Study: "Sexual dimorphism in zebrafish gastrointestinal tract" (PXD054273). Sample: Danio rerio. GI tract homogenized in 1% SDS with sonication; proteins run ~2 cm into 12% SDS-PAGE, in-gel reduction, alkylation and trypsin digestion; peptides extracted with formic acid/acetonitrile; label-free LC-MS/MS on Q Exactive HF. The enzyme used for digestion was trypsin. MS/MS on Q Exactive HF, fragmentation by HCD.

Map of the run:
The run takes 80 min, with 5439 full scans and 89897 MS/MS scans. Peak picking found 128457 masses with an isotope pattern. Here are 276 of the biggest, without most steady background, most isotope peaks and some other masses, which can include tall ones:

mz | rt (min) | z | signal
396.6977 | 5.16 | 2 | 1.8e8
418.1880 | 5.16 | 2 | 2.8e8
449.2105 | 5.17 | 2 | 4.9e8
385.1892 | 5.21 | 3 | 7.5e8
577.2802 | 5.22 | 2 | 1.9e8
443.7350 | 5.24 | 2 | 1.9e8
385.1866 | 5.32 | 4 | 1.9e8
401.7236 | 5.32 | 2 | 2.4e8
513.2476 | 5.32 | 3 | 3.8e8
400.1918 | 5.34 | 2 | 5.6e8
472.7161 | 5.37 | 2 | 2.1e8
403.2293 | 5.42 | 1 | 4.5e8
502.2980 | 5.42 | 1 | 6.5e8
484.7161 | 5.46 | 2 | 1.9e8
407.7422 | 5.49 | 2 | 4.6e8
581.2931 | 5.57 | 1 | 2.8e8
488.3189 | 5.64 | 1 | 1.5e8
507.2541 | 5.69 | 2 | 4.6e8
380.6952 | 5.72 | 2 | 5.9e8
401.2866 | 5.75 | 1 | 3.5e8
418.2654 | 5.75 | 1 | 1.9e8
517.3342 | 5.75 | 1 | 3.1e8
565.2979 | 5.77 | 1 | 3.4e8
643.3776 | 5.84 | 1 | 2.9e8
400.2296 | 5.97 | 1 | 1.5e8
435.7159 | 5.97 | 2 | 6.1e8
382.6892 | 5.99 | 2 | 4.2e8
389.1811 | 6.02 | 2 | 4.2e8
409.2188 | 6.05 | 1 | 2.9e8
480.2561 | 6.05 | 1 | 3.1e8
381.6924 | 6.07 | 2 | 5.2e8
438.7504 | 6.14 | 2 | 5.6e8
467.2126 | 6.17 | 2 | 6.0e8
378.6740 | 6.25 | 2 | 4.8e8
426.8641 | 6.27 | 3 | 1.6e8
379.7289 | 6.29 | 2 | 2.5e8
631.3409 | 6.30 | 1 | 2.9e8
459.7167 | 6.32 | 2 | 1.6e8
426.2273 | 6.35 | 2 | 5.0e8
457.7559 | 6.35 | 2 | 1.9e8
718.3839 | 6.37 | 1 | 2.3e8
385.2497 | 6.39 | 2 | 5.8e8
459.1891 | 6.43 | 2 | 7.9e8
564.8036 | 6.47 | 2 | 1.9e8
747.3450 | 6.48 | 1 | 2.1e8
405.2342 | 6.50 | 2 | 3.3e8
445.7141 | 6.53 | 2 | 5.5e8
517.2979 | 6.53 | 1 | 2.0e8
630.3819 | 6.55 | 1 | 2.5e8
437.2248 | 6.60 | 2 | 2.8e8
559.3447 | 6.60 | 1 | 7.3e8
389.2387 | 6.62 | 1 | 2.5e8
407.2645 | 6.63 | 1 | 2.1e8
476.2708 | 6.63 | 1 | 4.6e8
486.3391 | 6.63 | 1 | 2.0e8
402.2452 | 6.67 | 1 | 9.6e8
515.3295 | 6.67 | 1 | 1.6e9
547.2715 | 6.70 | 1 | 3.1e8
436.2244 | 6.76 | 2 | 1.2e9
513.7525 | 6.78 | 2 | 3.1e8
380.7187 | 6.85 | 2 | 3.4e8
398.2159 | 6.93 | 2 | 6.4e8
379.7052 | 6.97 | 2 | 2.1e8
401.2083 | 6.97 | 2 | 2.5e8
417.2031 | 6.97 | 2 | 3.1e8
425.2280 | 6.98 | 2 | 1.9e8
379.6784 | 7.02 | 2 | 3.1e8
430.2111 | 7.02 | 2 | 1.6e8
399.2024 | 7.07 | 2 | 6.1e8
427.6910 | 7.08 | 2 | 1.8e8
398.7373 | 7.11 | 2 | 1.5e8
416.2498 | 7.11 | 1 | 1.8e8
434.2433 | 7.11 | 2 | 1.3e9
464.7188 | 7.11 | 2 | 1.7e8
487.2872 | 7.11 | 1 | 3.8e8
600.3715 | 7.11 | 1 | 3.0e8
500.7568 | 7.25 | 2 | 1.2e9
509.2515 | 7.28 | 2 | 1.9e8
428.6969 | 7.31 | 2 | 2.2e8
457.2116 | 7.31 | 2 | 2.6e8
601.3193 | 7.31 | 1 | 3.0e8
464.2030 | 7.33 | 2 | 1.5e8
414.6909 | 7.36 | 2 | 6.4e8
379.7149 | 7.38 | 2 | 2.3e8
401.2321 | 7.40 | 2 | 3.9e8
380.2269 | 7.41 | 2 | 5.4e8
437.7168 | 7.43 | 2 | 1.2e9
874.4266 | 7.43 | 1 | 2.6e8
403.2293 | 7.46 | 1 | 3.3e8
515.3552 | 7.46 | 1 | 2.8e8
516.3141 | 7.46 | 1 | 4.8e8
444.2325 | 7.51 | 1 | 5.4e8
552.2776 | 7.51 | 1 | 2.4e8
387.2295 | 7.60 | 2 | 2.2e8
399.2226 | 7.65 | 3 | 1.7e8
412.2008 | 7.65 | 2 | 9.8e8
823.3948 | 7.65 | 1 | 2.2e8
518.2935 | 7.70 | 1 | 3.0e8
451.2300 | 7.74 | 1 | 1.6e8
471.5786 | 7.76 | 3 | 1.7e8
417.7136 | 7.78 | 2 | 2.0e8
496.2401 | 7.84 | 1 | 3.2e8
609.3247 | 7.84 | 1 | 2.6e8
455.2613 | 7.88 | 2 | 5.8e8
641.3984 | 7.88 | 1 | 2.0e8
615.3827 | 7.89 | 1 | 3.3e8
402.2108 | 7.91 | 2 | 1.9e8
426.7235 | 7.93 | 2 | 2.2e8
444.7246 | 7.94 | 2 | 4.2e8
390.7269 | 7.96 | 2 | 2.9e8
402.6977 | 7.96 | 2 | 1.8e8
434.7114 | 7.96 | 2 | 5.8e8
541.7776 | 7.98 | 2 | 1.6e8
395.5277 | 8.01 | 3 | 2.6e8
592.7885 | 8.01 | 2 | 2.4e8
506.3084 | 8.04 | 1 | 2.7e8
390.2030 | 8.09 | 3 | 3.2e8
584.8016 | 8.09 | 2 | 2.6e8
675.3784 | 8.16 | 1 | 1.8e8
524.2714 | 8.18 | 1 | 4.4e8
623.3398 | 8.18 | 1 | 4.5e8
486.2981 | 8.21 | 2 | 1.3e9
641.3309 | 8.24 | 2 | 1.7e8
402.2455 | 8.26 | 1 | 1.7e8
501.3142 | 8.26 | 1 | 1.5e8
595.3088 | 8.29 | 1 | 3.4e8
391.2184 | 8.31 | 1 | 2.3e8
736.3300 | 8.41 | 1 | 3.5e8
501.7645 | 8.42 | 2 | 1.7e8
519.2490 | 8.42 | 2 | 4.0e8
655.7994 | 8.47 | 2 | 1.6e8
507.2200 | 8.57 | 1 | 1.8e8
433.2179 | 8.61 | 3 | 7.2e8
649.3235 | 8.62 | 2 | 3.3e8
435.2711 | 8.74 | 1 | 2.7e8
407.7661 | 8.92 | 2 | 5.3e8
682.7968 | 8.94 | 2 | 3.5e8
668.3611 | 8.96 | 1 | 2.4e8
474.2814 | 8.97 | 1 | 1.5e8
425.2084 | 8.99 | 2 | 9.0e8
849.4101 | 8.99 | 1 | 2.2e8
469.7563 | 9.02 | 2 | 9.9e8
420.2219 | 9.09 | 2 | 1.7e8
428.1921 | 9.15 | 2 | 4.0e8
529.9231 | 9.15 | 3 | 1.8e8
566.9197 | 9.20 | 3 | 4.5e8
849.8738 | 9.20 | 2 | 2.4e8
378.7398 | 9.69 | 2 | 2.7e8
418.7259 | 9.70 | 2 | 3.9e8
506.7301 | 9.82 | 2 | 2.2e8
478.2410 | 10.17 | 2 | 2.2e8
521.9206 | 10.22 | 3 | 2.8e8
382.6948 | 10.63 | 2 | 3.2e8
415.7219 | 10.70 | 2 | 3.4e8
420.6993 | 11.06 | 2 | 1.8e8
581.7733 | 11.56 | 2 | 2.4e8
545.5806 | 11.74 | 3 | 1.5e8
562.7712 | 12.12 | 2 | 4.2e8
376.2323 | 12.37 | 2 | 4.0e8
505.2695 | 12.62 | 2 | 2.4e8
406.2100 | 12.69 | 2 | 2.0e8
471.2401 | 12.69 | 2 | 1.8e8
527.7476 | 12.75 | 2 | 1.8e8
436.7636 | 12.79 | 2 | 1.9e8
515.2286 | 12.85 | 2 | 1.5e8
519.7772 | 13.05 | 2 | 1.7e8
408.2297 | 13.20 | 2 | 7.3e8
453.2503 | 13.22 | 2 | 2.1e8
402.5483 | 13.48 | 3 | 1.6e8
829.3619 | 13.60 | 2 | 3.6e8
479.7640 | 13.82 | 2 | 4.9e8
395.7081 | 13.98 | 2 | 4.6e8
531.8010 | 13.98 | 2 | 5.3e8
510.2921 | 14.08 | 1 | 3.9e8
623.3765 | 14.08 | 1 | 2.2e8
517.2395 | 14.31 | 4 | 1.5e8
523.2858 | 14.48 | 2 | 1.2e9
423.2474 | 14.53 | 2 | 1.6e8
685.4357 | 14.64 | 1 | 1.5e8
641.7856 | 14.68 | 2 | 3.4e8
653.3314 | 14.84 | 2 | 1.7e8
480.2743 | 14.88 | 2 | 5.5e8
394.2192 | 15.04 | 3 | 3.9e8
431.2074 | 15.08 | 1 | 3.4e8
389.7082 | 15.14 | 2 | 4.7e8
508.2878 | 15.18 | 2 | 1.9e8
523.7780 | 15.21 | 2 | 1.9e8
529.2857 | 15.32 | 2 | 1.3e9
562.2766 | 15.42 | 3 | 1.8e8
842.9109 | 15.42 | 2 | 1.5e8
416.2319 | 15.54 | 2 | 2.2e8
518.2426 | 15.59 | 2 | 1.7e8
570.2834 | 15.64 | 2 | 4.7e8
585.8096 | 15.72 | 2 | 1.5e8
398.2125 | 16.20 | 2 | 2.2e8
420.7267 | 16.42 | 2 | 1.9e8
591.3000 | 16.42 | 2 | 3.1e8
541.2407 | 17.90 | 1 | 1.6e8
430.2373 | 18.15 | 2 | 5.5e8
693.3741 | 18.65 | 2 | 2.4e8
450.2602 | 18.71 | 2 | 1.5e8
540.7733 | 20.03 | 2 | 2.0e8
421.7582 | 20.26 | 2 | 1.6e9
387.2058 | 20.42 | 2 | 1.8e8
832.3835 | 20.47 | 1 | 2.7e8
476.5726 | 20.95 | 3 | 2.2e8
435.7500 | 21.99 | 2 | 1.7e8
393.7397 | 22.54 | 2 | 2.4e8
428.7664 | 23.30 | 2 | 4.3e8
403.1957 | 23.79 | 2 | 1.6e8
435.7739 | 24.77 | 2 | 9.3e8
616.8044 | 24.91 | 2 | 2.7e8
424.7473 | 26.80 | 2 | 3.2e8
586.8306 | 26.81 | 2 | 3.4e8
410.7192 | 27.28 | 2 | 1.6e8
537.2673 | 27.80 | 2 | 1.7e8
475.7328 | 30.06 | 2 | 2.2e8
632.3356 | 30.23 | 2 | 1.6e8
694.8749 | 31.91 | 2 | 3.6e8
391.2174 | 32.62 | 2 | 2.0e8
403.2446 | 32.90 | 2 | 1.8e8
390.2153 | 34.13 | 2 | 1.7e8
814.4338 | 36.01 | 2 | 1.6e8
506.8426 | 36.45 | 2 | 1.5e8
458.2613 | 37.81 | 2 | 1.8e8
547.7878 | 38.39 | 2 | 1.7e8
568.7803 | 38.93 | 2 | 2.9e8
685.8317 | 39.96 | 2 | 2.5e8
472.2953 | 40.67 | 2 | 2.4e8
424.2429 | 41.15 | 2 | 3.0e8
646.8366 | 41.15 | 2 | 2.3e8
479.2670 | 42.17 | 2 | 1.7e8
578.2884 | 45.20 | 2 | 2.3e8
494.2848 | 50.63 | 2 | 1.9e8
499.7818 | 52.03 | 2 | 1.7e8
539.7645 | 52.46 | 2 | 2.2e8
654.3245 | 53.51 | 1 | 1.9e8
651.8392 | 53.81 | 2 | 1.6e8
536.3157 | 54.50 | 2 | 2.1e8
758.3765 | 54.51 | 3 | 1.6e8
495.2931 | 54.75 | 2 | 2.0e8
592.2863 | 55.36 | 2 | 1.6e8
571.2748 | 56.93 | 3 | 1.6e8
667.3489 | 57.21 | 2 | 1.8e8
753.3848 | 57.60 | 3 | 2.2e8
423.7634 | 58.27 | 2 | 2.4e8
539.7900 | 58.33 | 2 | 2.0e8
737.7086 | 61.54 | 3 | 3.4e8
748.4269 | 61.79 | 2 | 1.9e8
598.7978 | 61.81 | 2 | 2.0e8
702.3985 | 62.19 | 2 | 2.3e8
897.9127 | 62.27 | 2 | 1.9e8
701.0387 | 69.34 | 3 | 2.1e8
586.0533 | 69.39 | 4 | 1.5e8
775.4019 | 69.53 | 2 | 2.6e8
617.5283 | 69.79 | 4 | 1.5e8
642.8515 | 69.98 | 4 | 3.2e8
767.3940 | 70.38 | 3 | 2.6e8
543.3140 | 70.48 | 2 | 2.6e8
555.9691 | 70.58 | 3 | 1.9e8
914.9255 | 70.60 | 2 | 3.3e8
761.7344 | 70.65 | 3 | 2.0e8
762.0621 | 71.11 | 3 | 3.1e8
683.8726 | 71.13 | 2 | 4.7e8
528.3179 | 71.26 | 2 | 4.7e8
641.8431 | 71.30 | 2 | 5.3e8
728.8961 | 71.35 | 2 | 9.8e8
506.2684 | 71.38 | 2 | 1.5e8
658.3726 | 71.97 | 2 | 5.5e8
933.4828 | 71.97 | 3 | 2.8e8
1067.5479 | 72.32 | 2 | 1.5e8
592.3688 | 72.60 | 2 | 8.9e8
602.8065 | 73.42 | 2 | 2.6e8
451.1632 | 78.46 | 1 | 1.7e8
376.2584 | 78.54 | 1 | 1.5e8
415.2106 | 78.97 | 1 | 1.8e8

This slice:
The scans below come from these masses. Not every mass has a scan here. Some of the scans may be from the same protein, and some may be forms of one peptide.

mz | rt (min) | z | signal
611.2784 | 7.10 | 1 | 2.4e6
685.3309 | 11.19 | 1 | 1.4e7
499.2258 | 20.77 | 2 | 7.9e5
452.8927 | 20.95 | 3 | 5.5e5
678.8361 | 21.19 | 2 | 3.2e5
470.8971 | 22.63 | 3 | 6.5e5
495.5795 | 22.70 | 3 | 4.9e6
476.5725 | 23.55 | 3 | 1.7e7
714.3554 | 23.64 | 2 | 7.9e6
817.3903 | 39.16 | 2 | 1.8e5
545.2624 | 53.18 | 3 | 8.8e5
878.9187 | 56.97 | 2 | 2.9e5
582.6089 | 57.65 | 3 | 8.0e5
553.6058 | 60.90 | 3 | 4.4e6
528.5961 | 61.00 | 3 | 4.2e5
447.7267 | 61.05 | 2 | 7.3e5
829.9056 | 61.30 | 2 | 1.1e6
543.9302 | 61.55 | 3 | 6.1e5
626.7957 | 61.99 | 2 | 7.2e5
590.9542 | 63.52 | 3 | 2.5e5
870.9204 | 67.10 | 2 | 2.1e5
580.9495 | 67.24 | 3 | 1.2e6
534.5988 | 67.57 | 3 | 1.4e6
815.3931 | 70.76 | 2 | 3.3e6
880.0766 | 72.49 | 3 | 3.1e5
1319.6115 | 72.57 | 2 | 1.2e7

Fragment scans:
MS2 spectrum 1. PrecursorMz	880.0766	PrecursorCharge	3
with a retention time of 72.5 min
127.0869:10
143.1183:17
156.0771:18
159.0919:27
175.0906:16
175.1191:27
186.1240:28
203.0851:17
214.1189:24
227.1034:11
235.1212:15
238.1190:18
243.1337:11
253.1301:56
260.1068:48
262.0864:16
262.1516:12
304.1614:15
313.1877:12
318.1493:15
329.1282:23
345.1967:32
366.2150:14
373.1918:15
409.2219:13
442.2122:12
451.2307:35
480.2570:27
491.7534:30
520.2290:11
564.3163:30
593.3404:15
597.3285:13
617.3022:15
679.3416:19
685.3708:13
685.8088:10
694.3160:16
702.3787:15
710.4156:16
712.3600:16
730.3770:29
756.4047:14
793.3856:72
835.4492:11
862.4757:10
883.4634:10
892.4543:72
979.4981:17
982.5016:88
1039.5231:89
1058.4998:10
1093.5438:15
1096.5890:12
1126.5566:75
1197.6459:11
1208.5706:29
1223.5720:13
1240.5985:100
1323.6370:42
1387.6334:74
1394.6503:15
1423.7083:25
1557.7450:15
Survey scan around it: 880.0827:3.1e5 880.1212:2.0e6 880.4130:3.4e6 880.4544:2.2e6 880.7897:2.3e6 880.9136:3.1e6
Putative peptide: NVVN[+0.9840]GQPFSNWWDNGSNQIAFSR, moderate / NVVNGQPFSN[+0.9840]WWDNGSNQIAFSR, very low
Identified fragments under the best match: 175.1191 y_1+, 262.1516 y_2+, 409.2219 y_3+, 480.2570 y_4+, 593.3404 y_5+, 835.4492 y_7+, 979.4981 y_9+, 1093.5438 y_10+, 1208.5706 y_11+, 1394.6503 y_12+, 214.1189 b_2+, 313.1877 b_3+, 1058.4998 b_10+, 186.1240 a_2+, 159.0919 immonium W

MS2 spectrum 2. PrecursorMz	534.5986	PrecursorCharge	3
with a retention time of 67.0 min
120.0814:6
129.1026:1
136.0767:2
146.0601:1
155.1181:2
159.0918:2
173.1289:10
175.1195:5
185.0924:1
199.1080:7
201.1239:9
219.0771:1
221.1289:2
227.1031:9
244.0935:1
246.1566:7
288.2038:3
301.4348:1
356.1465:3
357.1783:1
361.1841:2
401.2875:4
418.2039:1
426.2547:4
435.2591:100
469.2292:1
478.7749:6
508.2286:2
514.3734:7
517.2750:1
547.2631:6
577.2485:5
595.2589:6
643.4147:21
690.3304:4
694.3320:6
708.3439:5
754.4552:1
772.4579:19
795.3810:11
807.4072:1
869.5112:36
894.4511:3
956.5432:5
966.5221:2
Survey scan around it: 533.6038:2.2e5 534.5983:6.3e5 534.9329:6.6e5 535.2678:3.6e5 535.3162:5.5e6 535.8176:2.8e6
Putative peptide: GHGAGGASIVTFWDAR, very high
Identified fragments: 175.1195 y_1+, 246.1566 y_2+, 361.1841 y_3+, 547.2631 y_4+, 694.3320 y_5+, 795.3810 y_6+, 894.4511 y_7+, 508.2286 b_7+, 595.2589 b_8+, 708.3439 b_9+, 807.4072 b_10+, 577.2485 b_8-H2O+, 690.3304 b_9-H2O+, 120.0814 immonium F, 159.0918 immonium W
Looks chimeric with: LSPEELLLR (2+, m/z 535.32): 201.1239 b_2+, 288.2038 y_2+, 401.2875 y_3+, 514.3734 y_4+, 643.4147 y_5+, 772.4579 y_6+, 869.5112 y_7+, 956.5432 y_8+

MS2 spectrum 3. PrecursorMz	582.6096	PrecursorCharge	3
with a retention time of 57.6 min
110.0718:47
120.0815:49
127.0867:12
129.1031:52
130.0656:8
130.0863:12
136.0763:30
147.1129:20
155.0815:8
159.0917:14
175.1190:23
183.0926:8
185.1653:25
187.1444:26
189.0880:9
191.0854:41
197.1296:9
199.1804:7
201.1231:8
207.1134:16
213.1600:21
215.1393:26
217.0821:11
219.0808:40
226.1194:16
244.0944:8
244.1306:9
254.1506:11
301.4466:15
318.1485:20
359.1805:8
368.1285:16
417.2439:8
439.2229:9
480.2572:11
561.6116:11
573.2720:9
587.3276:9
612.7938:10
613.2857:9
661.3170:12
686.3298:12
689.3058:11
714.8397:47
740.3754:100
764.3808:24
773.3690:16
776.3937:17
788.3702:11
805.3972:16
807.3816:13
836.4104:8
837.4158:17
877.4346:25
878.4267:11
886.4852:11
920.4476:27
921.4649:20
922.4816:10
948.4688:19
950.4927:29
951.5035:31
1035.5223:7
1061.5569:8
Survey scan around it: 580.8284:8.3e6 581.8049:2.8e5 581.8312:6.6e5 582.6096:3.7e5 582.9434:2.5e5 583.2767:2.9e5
Putative peptide: M[+15.9949]AVGFM[+31.9898]LAHPYGFTR, high
Identified fragments: 175.1190 y_1+, 480.2572 y_4+, 740.3754 y_6+, 877.4346 y_7+, 439.2229 y_7++, 948.4688 y_8+, 1061.5569 y_9+, 612.7938 y_10++, 686.3298 y_11++, 714.8397 y_12++, 764.3808 y_13++, 219.0808 b_2+, 318.1485 b_3+, 155.0815 b_2-CH4SO+, 254.1506 b_3-CH4SO+, 805.3972 b_8-CH4SO+, 191.0854 a_2+, 368.1285 int GFM[+31.9898], 110.0718 immonium H, 120.0815 immonium F, 136.0763 immonium Y

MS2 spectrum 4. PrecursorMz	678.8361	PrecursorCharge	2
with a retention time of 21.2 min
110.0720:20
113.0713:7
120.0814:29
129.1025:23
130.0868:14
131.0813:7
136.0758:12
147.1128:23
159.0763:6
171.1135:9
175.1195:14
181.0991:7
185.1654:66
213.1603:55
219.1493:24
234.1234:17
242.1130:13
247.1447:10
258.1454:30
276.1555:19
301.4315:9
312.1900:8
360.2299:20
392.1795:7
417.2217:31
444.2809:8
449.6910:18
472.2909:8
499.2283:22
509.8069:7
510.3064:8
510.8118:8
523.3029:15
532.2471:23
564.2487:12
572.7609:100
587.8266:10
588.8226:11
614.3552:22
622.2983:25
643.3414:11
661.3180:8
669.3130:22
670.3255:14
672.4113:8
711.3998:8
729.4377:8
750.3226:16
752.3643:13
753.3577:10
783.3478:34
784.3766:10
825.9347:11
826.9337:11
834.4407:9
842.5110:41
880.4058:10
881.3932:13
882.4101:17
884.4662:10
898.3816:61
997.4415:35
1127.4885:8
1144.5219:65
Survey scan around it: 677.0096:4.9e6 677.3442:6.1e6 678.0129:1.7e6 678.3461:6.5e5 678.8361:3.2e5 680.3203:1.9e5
Putative peptide: LVFVDNHDNQR, very high
Identified fragments: 175.1195 y_1+, 417.2217 y_3+, 532.2471 y_4+, 669.3130 y_5+, 783.3478 y_6+, 392.1795 y_6++, 898.3816 y_7+, 449.6910 y_7++, 997.4415 y_8+, 499.2283 y_8++, 1144.5219 y_9+, 572.7609 y_9++, 622.2983 y_10++, 213.1603 b_2+, 360.2299 b_3+, 1127.4885 y_9-NH3+, 564.2487 y_9-NH3++, 185.1654 a_2+, 670.3255 parent-NH3++, 219.1493 int VF-CO, 247.1447 int VF, 110.0720 immonium H, 120.0814 immonium F

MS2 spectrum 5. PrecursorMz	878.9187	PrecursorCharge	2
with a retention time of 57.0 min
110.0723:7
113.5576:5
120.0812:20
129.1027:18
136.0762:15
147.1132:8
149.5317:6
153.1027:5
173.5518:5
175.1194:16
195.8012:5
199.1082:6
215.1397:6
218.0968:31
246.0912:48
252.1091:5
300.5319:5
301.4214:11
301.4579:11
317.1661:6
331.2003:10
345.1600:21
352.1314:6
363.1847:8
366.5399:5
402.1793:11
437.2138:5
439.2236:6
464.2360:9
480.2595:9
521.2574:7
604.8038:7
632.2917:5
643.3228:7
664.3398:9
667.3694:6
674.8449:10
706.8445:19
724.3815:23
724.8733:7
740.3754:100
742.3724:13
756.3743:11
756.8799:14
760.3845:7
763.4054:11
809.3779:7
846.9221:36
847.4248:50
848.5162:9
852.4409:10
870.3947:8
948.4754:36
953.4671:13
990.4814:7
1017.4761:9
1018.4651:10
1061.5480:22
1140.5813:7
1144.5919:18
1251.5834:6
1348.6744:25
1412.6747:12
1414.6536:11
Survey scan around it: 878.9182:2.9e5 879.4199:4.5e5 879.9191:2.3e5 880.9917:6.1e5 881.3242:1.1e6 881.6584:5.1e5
Compared with scan 3, this peptide measures about 11.02 Da heavier. The peaks in common include scan 3's y_1+, y_4+, y_6+, y_7++, y_8+ and y_9+.
Putative peptide: [+43.0058]-MAVGFM[+15.9949]LAHPYGFTR, high
Identified fragments: 175.1194 y_1+, 480.2595 y_4+, 643.3228 y_5+, 740.3754 y_6+, 439.2236 y_7++, 948.4754 y_8+, 1061.5480 y_9+, 604.8038 y_10++, 1412.6747 y_12+, 706.8445 y_12++, 756.3743 y_13++, 246.0912 b_2+, 345.1600 b_3+, 402.1793 b_4+, 809.3779 b_7+, 1017.4761 b_9+, 1144.5919 y_10-CH4SO+, 674.8449 y_12-CH4SO++, 724.3815 y_13-CH4SO++, 632.2917 b_6-CH4SO+, 953.4671 b_9-CH4SO+, 218.0968 a_2+, 317.1661 a_3+, 846.9221 parent-CH4SO++, 870.3947 parent-NH3++, 352.1314 int GFM[+15.9949], 110.0723 immonium H, 120.0812 immonium F, 136.0762 immonium Y, 756.8799 y_13++ 13C, 847.4248 parent-CH4SO++ 13C

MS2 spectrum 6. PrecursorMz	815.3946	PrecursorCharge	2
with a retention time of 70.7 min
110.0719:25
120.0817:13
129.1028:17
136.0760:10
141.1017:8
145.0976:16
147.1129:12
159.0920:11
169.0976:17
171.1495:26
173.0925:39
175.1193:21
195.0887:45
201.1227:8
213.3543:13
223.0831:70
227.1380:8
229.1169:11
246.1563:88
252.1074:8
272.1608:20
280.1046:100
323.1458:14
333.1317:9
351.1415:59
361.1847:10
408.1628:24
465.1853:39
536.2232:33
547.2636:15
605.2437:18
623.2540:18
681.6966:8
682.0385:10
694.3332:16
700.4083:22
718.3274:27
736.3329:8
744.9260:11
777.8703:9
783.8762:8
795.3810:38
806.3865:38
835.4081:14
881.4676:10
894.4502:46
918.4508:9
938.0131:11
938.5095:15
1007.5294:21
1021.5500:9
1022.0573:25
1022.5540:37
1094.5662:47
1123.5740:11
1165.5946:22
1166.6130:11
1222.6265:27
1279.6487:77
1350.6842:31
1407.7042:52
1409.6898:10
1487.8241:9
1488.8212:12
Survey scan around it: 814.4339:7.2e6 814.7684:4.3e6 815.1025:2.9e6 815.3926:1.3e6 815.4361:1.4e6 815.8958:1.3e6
Against scan 2, this peptide measures about 28.00 Da heavier. Shared peaks include scan 2's y_1+, y_2+, y_3+, y_4+, y_5+, y_6+ and y_7+. Moved by the same mass: that scan's b_7+ to 536.2232, b_8+ to 623.2540, b_9+ to 736.3329, b_10+ to 835.4081.
Putative peptide: [+27.9949]-GHGAGGASIVTFWDAR, high
Identified fragments: 175.1193 y_1+, 246.1563 y_2+, 361.1847 y_3+, 547.2636 y_4+, 694.3332 y_5+, 795.3810 y_6+, 894.4502 y_7+, 1007.5294 y_8+, 1094.5662 y_9+, 1165.5946 y_10+, 1222.6265 y_11+, 1279.6487 y_12+, 1350.6842 y_13+, 1407.7042 y_14+, 223.0831 b_2+, 280.1046 b_3+, 351.1415 b_4+, 408.1628 b_5+, 465.1853 b_6+, 536.2232 b_7+, 623.2540 b_8+, 736.3329 b_9+, 835.4081 b_10+, 333.1317 b_4-H2O+, 605.2437 b_8-H2O+, 718.3274 b_9-H2O+, 918.4508 b_11-H2O+, 195.0887 a_2+, 252.1074 a_3+, 323.1458 a_4+, 806.3865 parent-H2O++, 201.1227 int SI, 272.1608 int ASI, 110.0719 immonium H, 120.0817 immonium F, 159.0920 immonium W

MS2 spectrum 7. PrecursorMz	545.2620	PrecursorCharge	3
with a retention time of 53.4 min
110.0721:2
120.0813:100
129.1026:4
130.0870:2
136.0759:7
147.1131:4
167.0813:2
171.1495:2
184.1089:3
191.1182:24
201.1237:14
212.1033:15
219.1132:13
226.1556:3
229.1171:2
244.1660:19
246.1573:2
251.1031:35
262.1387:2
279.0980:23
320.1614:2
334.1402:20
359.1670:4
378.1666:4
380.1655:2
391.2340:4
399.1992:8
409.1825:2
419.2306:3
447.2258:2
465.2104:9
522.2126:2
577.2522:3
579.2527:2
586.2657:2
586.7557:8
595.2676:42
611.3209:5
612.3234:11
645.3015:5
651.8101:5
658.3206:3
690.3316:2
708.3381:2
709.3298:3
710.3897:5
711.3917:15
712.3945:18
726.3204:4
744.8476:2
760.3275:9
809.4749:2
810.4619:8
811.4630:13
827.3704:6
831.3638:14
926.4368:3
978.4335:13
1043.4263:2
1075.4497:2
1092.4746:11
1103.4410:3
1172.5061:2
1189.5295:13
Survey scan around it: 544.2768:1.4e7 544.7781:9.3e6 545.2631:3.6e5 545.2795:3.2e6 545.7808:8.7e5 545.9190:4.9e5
Putative peptide: GHGAGGASIVTFW[+31.9898]DAR, low
Identified fragments: 246.1573 y_2+, 579.2527 y_4+, 726.3204 y_5+, 827.3704 y_6+, 926.4368 y_7+, 380.1655 b_5+, 595.2676 b_8+, 708.3381 b_9+, 577.2522 b_8-H2O+, 690.3316 b_9-H2O+, 110.0721 immonium H, 120.0813 immonium F

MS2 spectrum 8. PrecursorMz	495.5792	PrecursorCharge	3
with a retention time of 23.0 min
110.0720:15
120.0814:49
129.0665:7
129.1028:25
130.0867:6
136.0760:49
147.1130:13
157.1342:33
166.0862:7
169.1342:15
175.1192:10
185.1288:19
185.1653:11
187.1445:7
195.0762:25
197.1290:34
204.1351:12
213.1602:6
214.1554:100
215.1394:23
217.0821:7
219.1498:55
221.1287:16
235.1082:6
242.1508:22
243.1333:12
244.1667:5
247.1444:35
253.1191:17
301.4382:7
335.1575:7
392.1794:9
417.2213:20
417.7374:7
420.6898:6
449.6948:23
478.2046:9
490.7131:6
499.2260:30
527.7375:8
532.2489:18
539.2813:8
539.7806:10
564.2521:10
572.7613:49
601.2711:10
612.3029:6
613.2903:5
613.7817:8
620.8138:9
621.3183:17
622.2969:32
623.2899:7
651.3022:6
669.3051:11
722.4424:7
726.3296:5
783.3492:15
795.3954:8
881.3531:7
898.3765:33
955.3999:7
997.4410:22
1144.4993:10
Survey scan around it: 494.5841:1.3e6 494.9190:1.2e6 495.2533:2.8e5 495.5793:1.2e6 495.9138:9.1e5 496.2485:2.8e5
Putative peptide: no peptide assigned

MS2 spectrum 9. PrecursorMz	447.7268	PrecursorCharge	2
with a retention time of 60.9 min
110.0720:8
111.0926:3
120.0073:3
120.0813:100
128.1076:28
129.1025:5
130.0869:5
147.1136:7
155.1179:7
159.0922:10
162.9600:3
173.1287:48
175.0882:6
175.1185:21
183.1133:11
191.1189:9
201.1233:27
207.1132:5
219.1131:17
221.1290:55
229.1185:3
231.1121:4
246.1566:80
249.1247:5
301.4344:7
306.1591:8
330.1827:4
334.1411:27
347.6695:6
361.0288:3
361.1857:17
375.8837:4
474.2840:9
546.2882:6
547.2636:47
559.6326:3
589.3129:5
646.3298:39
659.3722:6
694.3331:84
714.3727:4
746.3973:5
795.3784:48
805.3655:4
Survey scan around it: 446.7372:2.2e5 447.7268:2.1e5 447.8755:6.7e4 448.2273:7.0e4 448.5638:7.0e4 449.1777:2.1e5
Against scan 2, the neutral mass is about 707.33 Da lighter. Recurring here: that scan's y_1+, y_2+, y_3+, y_4+, y_5+ and y_6+.
Putative peptide: VTFWDAR, very high
Identified fragments: 175.1185 y_1+, 246.1566 y_2+, 361.1857 y_3+, 547.2636 y_4+, 694.3331 y_5+, 347.6695 y_5++, 795.3784 y_6+, 201.1233 b_2+, 183.1133 b_2-H2O+, 330.1827 b_3-H2O+, 173.1287 a_2+, 221.1290 int TF-CO, 231.1121 int TF-H2O, 249.1247 int TF, 120.0813 immonium F, 159.0922 immonium W

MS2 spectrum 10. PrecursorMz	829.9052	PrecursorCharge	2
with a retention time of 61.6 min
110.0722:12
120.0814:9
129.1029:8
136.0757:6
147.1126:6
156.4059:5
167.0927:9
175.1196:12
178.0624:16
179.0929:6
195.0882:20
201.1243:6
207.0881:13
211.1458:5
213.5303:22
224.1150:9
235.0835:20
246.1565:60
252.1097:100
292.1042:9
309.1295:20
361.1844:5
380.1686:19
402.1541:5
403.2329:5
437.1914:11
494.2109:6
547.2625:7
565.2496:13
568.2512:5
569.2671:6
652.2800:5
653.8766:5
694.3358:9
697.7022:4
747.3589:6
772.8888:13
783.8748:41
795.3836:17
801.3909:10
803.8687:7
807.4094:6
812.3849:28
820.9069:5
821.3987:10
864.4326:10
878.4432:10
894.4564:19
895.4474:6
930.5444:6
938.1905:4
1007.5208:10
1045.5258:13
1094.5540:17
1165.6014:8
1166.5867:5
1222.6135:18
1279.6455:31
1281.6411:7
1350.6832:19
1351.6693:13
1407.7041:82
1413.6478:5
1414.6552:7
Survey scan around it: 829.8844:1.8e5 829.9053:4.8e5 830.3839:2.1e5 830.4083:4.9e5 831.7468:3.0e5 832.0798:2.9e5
Relative to scan 2, this peptide measures about 57.02 Da heavier. The peaks in common include scan 2's y_1+, y_2+, y_3+, y_4+, y_5+, y_6+ and y_7+. Moved by the same mass: scan 2's b_7+ to 565.2496, b_8+ to 652.2800, b_10+ to 864.4326.
Putative peptide: GH[+57.0215]GAGGASIVTFWDAR, low / [+57.0215]-GHGAGGASIVTFWDAR, very low
Identified fragments under the best match: 175.1196 y_1+, 246.1565 y_2+, 361.1844 y_3+, 547.2625 y_4+, 694.3358 y_5+, 795.3836 y_6+, 894.4564 y_7+, 1007.5208 y_8+, 1094.5540 y_9+, 1165.6014 y_10+, 1222.6135 y_11+, 1279.6455 y_12+, 1350.6832 y_13+, 1407.7041 y_14+, 801.3909 y_15++, 252.1097 b_2+, 309.1295 b_3+, 380.1686 b_4+, 437.1914 b_5+, 494.2109 b_6+, 565.2496 b_7+, 652.2800 b_8+, 864.4326 b_10+, 1413.6478 b_14+, 747.3589 b_9-H2O+, 224.1150 a_2+, 820.9069 parent-H2O++, 821.3987 parent-NH3++, 201.1243 int SI, 110.0722 immonium H, 120.0814 immonium F, 1414.6552 b_14+ 13C

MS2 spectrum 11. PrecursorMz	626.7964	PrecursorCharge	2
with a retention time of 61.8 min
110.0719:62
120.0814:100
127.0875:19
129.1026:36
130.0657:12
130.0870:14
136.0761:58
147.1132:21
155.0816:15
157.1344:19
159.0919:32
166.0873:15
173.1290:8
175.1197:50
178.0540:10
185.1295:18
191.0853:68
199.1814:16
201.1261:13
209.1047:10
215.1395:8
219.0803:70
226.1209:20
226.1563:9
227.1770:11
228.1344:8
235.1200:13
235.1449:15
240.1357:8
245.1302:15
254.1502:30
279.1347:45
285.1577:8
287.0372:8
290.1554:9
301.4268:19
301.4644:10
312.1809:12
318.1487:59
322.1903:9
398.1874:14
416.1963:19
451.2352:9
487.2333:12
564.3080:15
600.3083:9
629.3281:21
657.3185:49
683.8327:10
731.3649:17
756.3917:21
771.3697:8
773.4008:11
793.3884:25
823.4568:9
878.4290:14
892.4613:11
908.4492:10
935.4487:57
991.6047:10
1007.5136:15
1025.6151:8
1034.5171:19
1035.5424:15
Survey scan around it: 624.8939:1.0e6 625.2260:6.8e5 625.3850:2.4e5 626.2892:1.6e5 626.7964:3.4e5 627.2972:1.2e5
Putative peptide: M[+15.9949]AVGFMLAHPY, very high
Identified fragments: 279.1347 y_2+, 416.1963 y_3+, 487.2333 y_4+, 600.3083 y_5+, 731.3649 y_6+, 878.4290 y_7+, 935.4487 y_8+, 1034.5171 y_9+, 219.0803 b_2+, 318.1487 b_3+, 155.0816 b_2-CH4SO+, 254.1502 b_3-CH4SO+, 773.4008 b_8-CH4SO+, 1007.5136 b_10-CH4SO+, 191.0853 a_2+, 290.1554 a_3+, 157.1344 int LA-CO, 185.1295 int LA, 209.1047 int AH, 228.1344 int AVG, 235.1200 int HP, 322.1903 int LAH, 110.0719 immonium H, 120.0814 immonium F, 136.0761 immonium Y

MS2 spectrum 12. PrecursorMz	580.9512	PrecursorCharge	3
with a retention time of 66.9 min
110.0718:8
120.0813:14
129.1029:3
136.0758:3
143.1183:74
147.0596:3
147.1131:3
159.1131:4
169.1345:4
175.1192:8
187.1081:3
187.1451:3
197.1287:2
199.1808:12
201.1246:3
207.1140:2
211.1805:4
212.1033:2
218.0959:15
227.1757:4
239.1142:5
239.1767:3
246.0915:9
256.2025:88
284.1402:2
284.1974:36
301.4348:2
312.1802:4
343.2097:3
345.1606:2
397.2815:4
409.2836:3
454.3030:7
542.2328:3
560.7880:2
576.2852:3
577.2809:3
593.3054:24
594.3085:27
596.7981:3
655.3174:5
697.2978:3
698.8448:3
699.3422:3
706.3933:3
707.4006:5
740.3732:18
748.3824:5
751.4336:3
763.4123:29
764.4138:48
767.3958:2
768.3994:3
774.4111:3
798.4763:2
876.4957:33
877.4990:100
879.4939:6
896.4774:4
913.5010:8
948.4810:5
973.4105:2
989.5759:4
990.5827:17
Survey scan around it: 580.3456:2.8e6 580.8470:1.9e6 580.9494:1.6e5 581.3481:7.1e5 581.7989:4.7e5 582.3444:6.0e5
Putative peptide: [+43.0058]-MAVGFMLAHPYGFTR, very low
Identified fragments: 175.1192 y_1+, 740.3732 y_6+, 948.4810 y_8+, 596.7981 y_10++, 698.8448 y_12++, 748.3824 y_13++, 246.0915 b_2+, 345.1606 b_3+, 147.0596 a_1+, 218.0959 a_2+, 110.0718 immonium H, 120.0813 immonium F, 136.0758 immonium Y, 699.3422 y_12++ 13C

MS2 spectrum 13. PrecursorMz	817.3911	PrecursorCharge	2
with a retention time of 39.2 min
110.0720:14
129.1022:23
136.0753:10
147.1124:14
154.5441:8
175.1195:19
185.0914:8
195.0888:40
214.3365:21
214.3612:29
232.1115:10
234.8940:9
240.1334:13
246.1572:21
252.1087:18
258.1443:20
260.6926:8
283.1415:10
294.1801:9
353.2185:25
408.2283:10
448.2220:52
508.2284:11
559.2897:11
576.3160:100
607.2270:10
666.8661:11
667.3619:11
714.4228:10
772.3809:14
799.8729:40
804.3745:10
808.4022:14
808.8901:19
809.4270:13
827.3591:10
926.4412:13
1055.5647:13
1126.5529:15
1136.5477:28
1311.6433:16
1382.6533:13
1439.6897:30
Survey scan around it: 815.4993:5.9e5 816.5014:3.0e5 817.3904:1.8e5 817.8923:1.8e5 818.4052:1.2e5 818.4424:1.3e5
Compared with scan 2, this peptide measures about 31.99 Da heavier. Recurring here: that scan's b_7+, y_1+ and y_2+. Shifted by that mass: scan 2's y_6+ to 827.3591, y_7+ to 926.4412.
Putative peptide: GHGAGGASIVTFW[+31.9898]DAR, high
Identified fragments: 175.1195 y_1+, 246.1572 y_2+, 827.3591 y_6+, 926.4412 y_7+, 1126.5529 y_9+, 1311.6433 y_12+, 1382.6533 y_13+, 1439.6897 y_14+, 195.0888 b_2+, 252.1087 b_3+, 508.2284 b_7+, 808.8901 parent-NH3++, 110.0720 immonium H

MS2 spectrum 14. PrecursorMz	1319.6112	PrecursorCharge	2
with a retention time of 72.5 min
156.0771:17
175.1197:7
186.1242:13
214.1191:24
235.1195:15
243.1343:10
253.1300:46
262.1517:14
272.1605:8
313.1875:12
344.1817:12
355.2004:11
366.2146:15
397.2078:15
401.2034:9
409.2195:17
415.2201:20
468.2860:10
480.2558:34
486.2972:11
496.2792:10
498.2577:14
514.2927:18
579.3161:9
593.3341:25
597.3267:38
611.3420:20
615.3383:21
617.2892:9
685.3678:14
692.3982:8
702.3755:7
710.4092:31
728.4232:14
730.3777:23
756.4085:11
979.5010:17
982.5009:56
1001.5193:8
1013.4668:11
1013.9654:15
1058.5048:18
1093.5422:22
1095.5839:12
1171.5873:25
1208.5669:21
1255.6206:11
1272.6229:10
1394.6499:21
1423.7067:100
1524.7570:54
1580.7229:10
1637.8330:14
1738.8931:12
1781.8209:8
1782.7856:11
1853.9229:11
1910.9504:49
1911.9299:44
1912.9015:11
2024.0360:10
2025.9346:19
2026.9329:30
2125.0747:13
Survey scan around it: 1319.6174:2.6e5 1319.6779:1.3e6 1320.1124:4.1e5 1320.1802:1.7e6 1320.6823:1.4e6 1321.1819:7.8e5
Putative peptide: NVVN[+0.9840]GQPFSNWWDNGSNQIAFSR, moderate / NVVNGQPFSN[+0.9840]WWDNGSNQIAFSR, very low
Identified fragments under the best match: 175.1197 y_1+, 262.1517 y_2+, 409.2195 y_3+, 480.2558 y_4+, 593.3341 y_5+, 979.5010 y_9+, 1093.5422 y_10+, 1208.5669 y_11+, 1394.6499 y_12+, 1580.7229 y_13+, 1781.8209 y_15+, 2025.9346 y_17+, 1013.4668 y_17++, 214.1191 b_2+, 313.1875 b_3+, 1058.5048 b_10+, 186.1242 a_2+, 1013.9654 y_17++ 13C, 2026.9329 y_17+ 13C

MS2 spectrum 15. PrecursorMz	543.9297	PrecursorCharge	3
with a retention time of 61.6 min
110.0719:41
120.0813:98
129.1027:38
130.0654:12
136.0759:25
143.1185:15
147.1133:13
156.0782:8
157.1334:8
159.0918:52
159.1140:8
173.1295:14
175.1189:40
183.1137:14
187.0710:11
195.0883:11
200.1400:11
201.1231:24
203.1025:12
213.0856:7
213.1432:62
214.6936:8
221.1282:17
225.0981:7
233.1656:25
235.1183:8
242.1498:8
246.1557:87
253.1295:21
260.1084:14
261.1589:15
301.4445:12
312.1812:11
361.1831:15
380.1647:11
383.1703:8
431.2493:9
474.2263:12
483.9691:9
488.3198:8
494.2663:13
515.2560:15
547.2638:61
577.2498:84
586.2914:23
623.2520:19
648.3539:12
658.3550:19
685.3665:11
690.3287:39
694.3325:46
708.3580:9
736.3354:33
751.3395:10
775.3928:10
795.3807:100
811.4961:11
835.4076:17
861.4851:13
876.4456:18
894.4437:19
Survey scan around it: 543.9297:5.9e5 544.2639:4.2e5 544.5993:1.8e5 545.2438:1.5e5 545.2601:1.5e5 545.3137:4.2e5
The same neutral mass as scan 6, at another charge, but 9 min earlier. A modification may sit on another residue here, which would move the fragments between the two sites. The peaks in common include scan 6's b_10+, y_1+, y_2+, y_3+, y_4+, y_5+, y_6+ and y_7+.
Putative peptide: GHGAGGAS[+27.9949]IVTFWDAR, moderate / [+27.9949]-GHGAGGASIVTFWDAR, very low
Identified fragments under the best match: 175.1189 y_1+, 246.1557 y_2+, 361.1831 y_3+, 547.2638 y_4+, 694.3325 y_5+, 795.3807 y_6+, 894.4437 y_7+, 195.0883 b_2+, 380.1647 b_5+, 623.2520 b_8+, 736.3354 b_9+, 835.4076 b_10+, 876.4456 y_7-H2O+, 173.1295 int VT-CO, 183.1137 int VT-H2O, 187.0710 int AS[+27.9949], 201.1231 int VT, 110.0719 immonium H, 120.0813 immonium F, 159.0918 immonium W

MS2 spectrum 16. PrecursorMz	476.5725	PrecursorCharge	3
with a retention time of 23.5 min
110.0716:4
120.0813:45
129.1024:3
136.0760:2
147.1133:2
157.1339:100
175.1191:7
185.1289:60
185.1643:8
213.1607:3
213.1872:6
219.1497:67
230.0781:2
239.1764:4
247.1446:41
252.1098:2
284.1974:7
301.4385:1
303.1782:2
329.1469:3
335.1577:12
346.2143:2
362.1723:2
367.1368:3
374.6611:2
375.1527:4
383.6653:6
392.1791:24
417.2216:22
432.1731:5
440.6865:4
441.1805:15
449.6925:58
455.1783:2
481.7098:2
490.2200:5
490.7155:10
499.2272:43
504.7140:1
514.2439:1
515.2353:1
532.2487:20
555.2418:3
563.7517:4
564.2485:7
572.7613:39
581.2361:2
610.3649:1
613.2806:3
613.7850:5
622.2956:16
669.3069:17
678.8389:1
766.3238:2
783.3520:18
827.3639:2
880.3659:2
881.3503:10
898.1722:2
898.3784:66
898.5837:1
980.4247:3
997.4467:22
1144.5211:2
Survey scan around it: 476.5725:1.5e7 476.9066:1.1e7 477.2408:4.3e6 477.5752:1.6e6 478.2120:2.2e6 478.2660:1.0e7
Against scan 4, the neutral mass is about 71.04 Da heavier. Recurring here: that scan's y_6++, y_7+, y_7++, y_8+, y_8++, y_9+, y_9++ and y_10++. Shifted by that mass: that scan's b_2+ to 284.1974 (b_3+ here).
Putative peptide: ALVFVDNHDNQR, very high
Identified fragments: 175.1191 y_1+, 303.1782 y_2+, 417.2216 y_3+, 532.2487 y_4+, 669.3069 y_5+, 335.1577 y_5++, 783.3520 y_6+, 392.1791 y_6++, 898.3784 y_7+, 449.6925 y_7++, 997.4467 y_8+, 499.2272 y_8++, 1144.5211 y_9+, 572.7613 y_9++, 622.2956 y_10++, 678.8389 y_11++, 185.1289 b_2+, 284.1974 b_3+, 766.3238 y_6-NH3+, 383.6653 y_6-NH3++, 880.3659 y_7-H2O+, 881.3503 y_7-NH3+, 440.6865 y_7-H2O++, 441.1805 y_7-NH3++, 980.4247 y_8-NH3+, 490.2200 y_8-H2O++, 490.7155 y_8-NH3++, 563.7517 y_9-H2O++, 564.2485 y_9-NH3++, 613.7850 y_10-NH3++, 157.1339 a_2+, 185.1643 int LV-CO, 213.1607 int LV, 219.1497 int VF-CO, 230.0781 int DN, 247.1446 int VF, 252.1098 int NH, 329.1469 int VDN, 346.2143 int VFV, 362.1723 int FVD, 367.1368 int DNH, 110.0716 immonium H, 120.0813 immonium F

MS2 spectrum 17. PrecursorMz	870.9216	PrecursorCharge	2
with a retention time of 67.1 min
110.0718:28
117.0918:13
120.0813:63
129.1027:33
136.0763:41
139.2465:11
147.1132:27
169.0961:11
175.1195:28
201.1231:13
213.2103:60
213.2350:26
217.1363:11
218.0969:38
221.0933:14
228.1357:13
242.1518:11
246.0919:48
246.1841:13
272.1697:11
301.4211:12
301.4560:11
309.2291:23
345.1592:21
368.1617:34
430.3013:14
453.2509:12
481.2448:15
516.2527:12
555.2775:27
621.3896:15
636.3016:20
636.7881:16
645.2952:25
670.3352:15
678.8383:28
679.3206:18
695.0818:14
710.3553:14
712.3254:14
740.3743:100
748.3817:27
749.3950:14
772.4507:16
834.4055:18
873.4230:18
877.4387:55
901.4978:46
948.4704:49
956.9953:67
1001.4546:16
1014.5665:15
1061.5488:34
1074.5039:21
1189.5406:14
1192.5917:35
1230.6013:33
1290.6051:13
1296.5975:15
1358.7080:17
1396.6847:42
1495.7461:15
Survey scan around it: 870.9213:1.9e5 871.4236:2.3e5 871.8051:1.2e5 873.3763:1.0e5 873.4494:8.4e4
Putative peptide: [+43.0058]-MAVGFMLAHPYGFTR, low
Identified fragments: 175.1195 y_1+, 740.3743 y_6+, 877.4387 y_7+, 948.4704 y_8+, 1061.5488 y_9+, 1192.5917 y_10+, 670.3352 y_11++, 1396.6847 y_12+, 1495.7461 y_13+, 748.3817 y_13++, 246.0919 b_2+, 345.1592 b_3+, 218.0969 a_2+, 221.0933 int YG, 228.1357 int AVG, 368.1617 int YGF, 110.0718 immonium H, 120.0813 immonium F, 136.0763 immonium Y

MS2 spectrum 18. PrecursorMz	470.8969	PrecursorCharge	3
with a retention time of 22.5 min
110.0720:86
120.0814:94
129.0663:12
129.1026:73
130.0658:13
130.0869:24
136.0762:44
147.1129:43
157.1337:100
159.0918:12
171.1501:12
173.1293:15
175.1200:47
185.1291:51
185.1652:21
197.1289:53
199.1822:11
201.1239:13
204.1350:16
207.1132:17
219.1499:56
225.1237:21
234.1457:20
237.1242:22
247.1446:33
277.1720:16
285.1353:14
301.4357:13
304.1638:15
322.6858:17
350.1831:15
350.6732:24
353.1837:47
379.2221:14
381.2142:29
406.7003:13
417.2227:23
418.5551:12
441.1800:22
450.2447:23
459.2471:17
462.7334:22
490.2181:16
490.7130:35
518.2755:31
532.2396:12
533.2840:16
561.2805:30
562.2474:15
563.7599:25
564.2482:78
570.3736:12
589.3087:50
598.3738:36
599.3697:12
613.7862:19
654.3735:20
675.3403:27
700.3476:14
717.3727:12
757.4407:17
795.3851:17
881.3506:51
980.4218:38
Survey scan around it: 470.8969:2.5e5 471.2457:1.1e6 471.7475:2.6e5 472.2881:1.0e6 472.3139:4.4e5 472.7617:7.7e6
Relative to scan 16, the neutral mass is about 17.03 Da lighter. The peaks in common include scan 16's b_2+, y_1+ and y_3+. Moved by the same mass, divided by the ion's charge: scan 16's y_7+ to 881.3506, y_7++ to 441.1800, y_8+ to 980.4218, y_8++ to 490.7130, y_9++ to 564.2482.
Putative peptide: ALVFVDN[-17.0265]HDNQR, moderate
Identified fragments: 175.1200 y_1+, 417.2227 y_3+, 881.3506 y_7+, 441.1800 y_7++, 980.4218 y_8+, 490.7130 y_8++, 564.2482 y_9++, 613.7862 y_10++, 185.1291 b_2+, 157.1337 a_2+, 110.0720 immonium H, 120.0814 immonium F

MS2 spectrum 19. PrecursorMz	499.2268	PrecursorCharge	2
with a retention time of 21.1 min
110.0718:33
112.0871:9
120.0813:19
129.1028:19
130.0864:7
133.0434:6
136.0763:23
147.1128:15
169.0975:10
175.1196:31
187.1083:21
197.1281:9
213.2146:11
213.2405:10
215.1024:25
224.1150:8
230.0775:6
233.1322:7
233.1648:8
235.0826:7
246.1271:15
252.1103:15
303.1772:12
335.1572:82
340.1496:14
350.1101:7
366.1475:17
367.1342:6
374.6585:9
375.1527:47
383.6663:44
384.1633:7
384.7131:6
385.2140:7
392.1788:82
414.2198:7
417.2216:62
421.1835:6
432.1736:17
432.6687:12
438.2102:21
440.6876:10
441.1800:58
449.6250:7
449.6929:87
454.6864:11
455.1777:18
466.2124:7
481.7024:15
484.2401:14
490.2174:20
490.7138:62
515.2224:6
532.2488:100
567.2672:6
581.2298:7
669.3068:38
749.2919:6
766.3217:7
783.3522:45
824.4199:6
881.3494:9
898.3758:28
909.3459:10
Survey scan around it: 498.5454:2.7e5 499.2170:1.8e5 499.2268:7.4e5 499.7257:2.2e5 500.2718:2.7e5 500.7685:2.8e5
Against scan 4, the neutral mass is about 359.22 Da lighter. Recurring here: scan 4's y_1+, y_3+, y_4+, y_5+, y_6+, y_6++, y_7+ and y_7++.
Putative peptide: VDNHDNQR, very high
Identified fragments: 175.1196 y_1+, 303.1772 y_2+, 417.2216 y_3+, 532.2488 y_4+, 669.3068 y_5+, 335.1572 y_5++, 783.3522 y_6+, 392.1788 y_6++, 898.3758 y_7+, 449.6929 y_7++, 215.1024 b_2+, 581.2298 b_5+, 515.2224 y_4-NH3+, 766.3217 y_6-NH3+, 383.6663 y_6-NH3++, 881.3494 y_7-NH3+, 440.6876 y_7-H2O++, 441.1800 y_7-NH3++, 187.1083 a_2+, 490.2174 parent-H2O++, 490.7138 parent-NH3++, 224.1150 int NH-CO, 230.0775 int DN, 252.1103 int NH, 367.1342 int DNH, 110.0718 immonium H, 112.0871 immonium R-NH3

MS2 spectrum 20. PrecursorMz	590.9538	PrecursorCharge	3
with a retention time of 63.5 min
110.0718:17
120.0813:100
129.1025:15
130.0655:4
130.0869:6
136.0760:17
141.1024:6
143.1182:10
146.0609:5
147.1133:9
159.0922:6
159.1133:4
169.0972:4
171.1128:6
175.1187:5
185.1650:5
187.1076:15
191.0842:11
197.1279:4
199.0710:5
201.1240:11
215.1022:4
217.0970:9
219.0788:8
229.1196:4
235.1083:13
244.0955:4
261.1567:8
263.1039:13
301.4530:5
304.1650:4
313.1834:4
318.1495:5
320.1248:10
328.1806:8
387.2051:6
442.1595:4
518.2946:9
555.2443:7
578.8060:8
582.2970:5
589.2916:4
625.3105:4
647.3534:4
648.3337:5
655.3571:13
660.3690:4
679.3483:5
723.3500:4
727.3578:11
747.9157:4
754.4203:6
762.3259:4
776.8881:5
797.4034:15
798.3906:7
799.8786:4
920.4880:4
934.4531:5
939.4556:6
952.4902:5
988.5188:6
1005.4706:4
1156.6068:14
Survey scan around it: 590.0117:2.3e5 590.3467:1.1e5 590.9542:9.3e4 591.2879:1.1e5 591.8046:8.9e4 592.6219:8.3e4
Putative peptide: no peptide assigned

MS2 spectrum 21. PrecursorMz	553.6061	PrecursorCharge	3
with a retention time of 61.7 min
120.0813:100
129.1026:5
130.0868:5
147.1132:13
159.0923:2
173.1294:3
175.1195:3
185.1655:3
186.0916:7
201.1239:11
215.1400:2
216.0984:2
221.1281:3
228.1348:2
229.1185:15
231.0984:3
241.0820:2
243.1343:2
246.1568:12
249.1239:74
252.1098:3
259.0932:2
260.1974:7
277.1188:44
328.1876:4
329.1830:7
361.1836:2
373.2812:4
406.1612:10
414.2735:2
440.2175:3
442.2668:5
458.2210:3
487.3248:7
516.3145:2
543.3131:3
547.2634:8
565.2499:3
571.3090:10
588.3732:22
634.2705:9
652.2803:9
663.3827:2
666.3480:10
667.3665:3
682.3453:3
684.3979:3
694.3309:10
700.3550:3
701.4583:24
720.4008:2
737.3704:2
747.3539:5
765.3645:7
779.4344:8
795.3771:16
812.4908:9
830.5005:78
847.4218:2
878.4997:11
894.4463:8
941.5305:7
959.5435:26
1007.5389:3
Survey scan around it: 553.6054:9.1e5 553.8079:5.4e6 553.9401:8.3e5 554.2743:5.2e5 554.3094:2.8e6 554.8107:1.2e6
Putative peptide: GH[+57.0215]GAGGASIVTFWDAR, low / [+57.0215]-GHGAGGASIVTFWDAR, very low
Identified fragments under the best match: 175.1195 y_1+, 246.1568 y_2+, 361.1836 y_3+, 547.2634 y_4+, 694.3309 y_5+, 795.3771 y_6+, 894.4463 y_7+, 1007.5389 y_8+, 252.1098 b_2+, 565.2499 b_7+, 652.2803 b_8+, 765.3645 b_9+, 634.2705 b_8-H2O+, 747.3539 b_9-H2O+, 737.3704 a_9+, 216.0984 int GAS, 329.1830 int GASI, 120.0813 immonium F, 159.0923 immonium W

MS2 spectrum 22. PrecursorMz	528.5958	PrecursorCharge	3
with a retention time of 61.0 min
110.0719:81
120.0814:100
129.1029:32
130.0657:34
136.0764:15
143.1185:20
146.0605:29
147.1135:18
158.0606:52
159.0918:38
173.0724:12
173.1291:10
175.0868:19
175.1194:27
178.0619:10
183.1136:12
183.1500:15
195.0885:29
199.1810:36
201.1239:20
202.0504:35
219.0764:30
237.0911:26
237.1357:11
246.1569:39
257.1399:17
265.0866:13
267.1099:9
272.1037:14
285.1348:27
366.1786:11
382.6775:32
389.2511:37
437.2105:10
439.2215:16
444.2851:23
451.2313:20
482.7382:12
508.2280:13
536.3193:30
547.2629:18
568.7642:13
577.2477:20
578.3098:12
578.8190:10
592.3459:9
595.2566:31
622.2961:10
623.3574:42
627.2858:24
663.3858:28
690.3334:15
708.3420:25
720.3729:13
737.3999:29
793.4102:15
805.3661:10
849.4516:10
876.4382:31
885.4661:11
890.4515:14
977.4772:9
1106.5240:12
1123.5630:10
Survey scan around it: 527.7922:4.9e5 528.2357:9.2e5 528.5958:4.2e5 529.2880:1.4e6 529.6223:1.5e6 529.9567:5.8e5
Compared with scan 2, this peptide measures about 18.01 Da lighter. The peaks in common include scan 2's b_7+, b_8+, b_9+, y_1+, y_2+ and y_4+. Moved by the same mass: scan 2's y_7+ to 876.4382.
Putative peptide: GHGAGGASIVT[-18.0106]FWDAR, high
Identified fragments: 175.1194 y_1+, 246.1569 y_2+, 547.2629 y_4+, 876.4382 y_7+, 195.0885 b_2+, 508.2280 b_7+, 595.2566 b_8+, 708.3420 b_9+, 890.4515 b_11+, 577.2477 b_8-H2O+, 690.3334 b_9-H2O+, 110.0719 immonium H, 120.0814 immonium F, 159.0918 immonium W

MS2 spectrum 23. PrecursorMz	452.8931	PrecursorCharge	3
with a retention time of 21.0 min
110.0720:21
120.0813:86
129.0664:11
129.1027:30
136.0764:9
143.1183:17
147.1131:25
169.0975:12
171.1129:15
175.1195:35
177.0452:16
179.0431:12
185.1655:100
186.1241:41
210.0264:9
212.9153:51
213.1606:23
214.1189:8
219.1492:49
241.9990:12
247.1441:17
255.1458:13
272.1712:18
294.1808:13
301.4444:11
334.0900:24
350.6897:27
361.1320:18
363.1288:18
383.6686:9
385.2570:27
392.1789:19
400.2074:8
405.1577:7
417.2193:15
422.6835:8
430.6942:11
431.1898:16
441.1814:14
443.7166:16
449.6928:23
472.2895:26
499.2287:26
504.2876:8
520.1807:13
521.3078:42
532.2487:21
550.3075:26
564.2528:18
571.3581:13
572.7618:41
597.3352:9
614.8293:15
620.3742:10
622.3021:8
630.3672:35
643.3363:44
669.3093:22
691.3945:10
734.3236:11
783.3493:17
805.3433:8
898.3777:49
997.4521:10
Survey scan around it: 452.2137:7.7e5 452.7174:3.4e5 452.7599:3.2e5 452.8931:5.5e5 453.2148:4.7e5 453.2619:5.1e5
The same neutral mass as scan 4, at another charge and at about the same time. Recurring here: that scan's y_6+, y_6++, y_7+, y_7++, y_8+, y_8++, y_9++ and y_10++.
Putative peptide: LVFVDNHDNQR, very high
Identified fragments: 175.1195 y_1+, 417.2193 y_3+, 532.2487 y_4+, 669.3093 y_5+, 783.3493 y_6+, 392.1789 y_6++, 898.3777 y_7+, 449.6928 y_7++, 997.4521 y_8+, 499.2287 y_8++, 572.7618 y_9++, 622.3021 y_10++, 213.1606 b_2+, 383.6686 y_6-NH3++, 441.1814 y_7-NH3++, 564.2528 y_9-NH3++, 185.1655 a_2+, 110.0720 immonium H, 120.0813 immonium F

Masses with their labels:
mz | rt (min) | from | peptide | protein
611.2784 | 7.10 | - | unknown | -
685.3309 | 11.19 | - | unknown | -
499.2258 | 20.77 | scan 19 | VDNHDNQR | amy2a
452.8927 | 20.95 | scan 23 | LVFVDNHDNQR | amy2a
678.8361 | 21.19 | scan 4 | LVFVDNHDNQR | amy2a
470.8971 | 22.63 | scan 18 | ALVFVDN[-17.0265]HDNQR (uncertain) | amy2a, if the peptide is right
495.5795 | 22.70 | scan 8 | unknown | -
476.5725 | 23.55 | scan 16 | ALVFVDNHDNQR | amy2a
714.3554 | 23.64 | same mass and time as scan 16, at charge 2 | ALVFVDNHDNQR | amy2a
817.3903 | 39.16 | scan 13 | GHGAGGASIVTFW[+31.9898]DAR | amy2a
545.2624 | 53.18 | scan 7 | GHGAGGASIVTFW[+31.9898]DAR (only a guess) | amy2a, if the peptide is right
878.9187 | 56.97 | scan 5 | [+43.0058]-MAVGFM[+15.9949]LAHPYGFTR | amy2a
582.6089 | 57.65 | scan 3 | M[+15.9949]AVGFM[+31.9898]LAHPYGFTR | amy2a
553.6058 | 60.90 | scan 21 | GH[+57.0215]GAGGASIVTFWDAR (only a guess) | amy2a, if the peptide is right
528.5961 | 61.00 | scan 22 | GHGAGGASIVT[-18.0106]FWDAR | amy2a
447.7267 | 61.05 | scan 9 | VTFWDAR | amy2a
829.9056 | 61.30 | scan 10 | GH[+57.0215]GAGGASIVTFWDAR (uncertain) | amy2a, if the peptide is right
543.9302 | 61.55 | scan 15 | GHGAGGAS[+27.9949]IVTFWDAR (site uncertain) | amy2a
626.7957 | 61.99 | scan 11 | M[+15.9949]AVGFMLAHPY | amy2a
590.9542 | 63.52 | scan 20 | unknown | -
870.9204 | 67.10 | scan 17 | [+43.0058]-MAVGFMLAHPYGFTR (only a guess) | amy2a, if the peptide is right
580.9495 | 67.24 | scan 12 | [+43.0058]-MAVGFMLAHPYGFTR (only a guess) | amy2a, if the peptide is right
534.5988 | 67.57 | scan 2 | GHGAGGASIVTFWDAR | amy2a
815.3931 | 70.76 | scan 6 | [+27.9949]-GHGAGGASIVTFWDAR | amy2a
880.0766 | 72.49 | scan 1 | NVVN[+0.9840]GQPFSNWWDNGSNQIAFSR (uncertain) | amy2a
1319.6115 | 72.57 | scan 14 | NVVN[+0.9840]GQPFSNWWDNGSNQIAFSR (uncertain) | amy2a

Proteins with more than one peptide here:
- Scans 1, 2, 3, 4, 5, 6, 9, 11, 13, 14, 15, 16, 19, 22 and 23: 8 peptides of Alpha-amylase (amy2a, Q6P5J0). These scans cover residues 307-334, 338-352 and 415-437 of its 512 residues. Scans 7, 10, 12, 17, 18 and 21 may belong here too.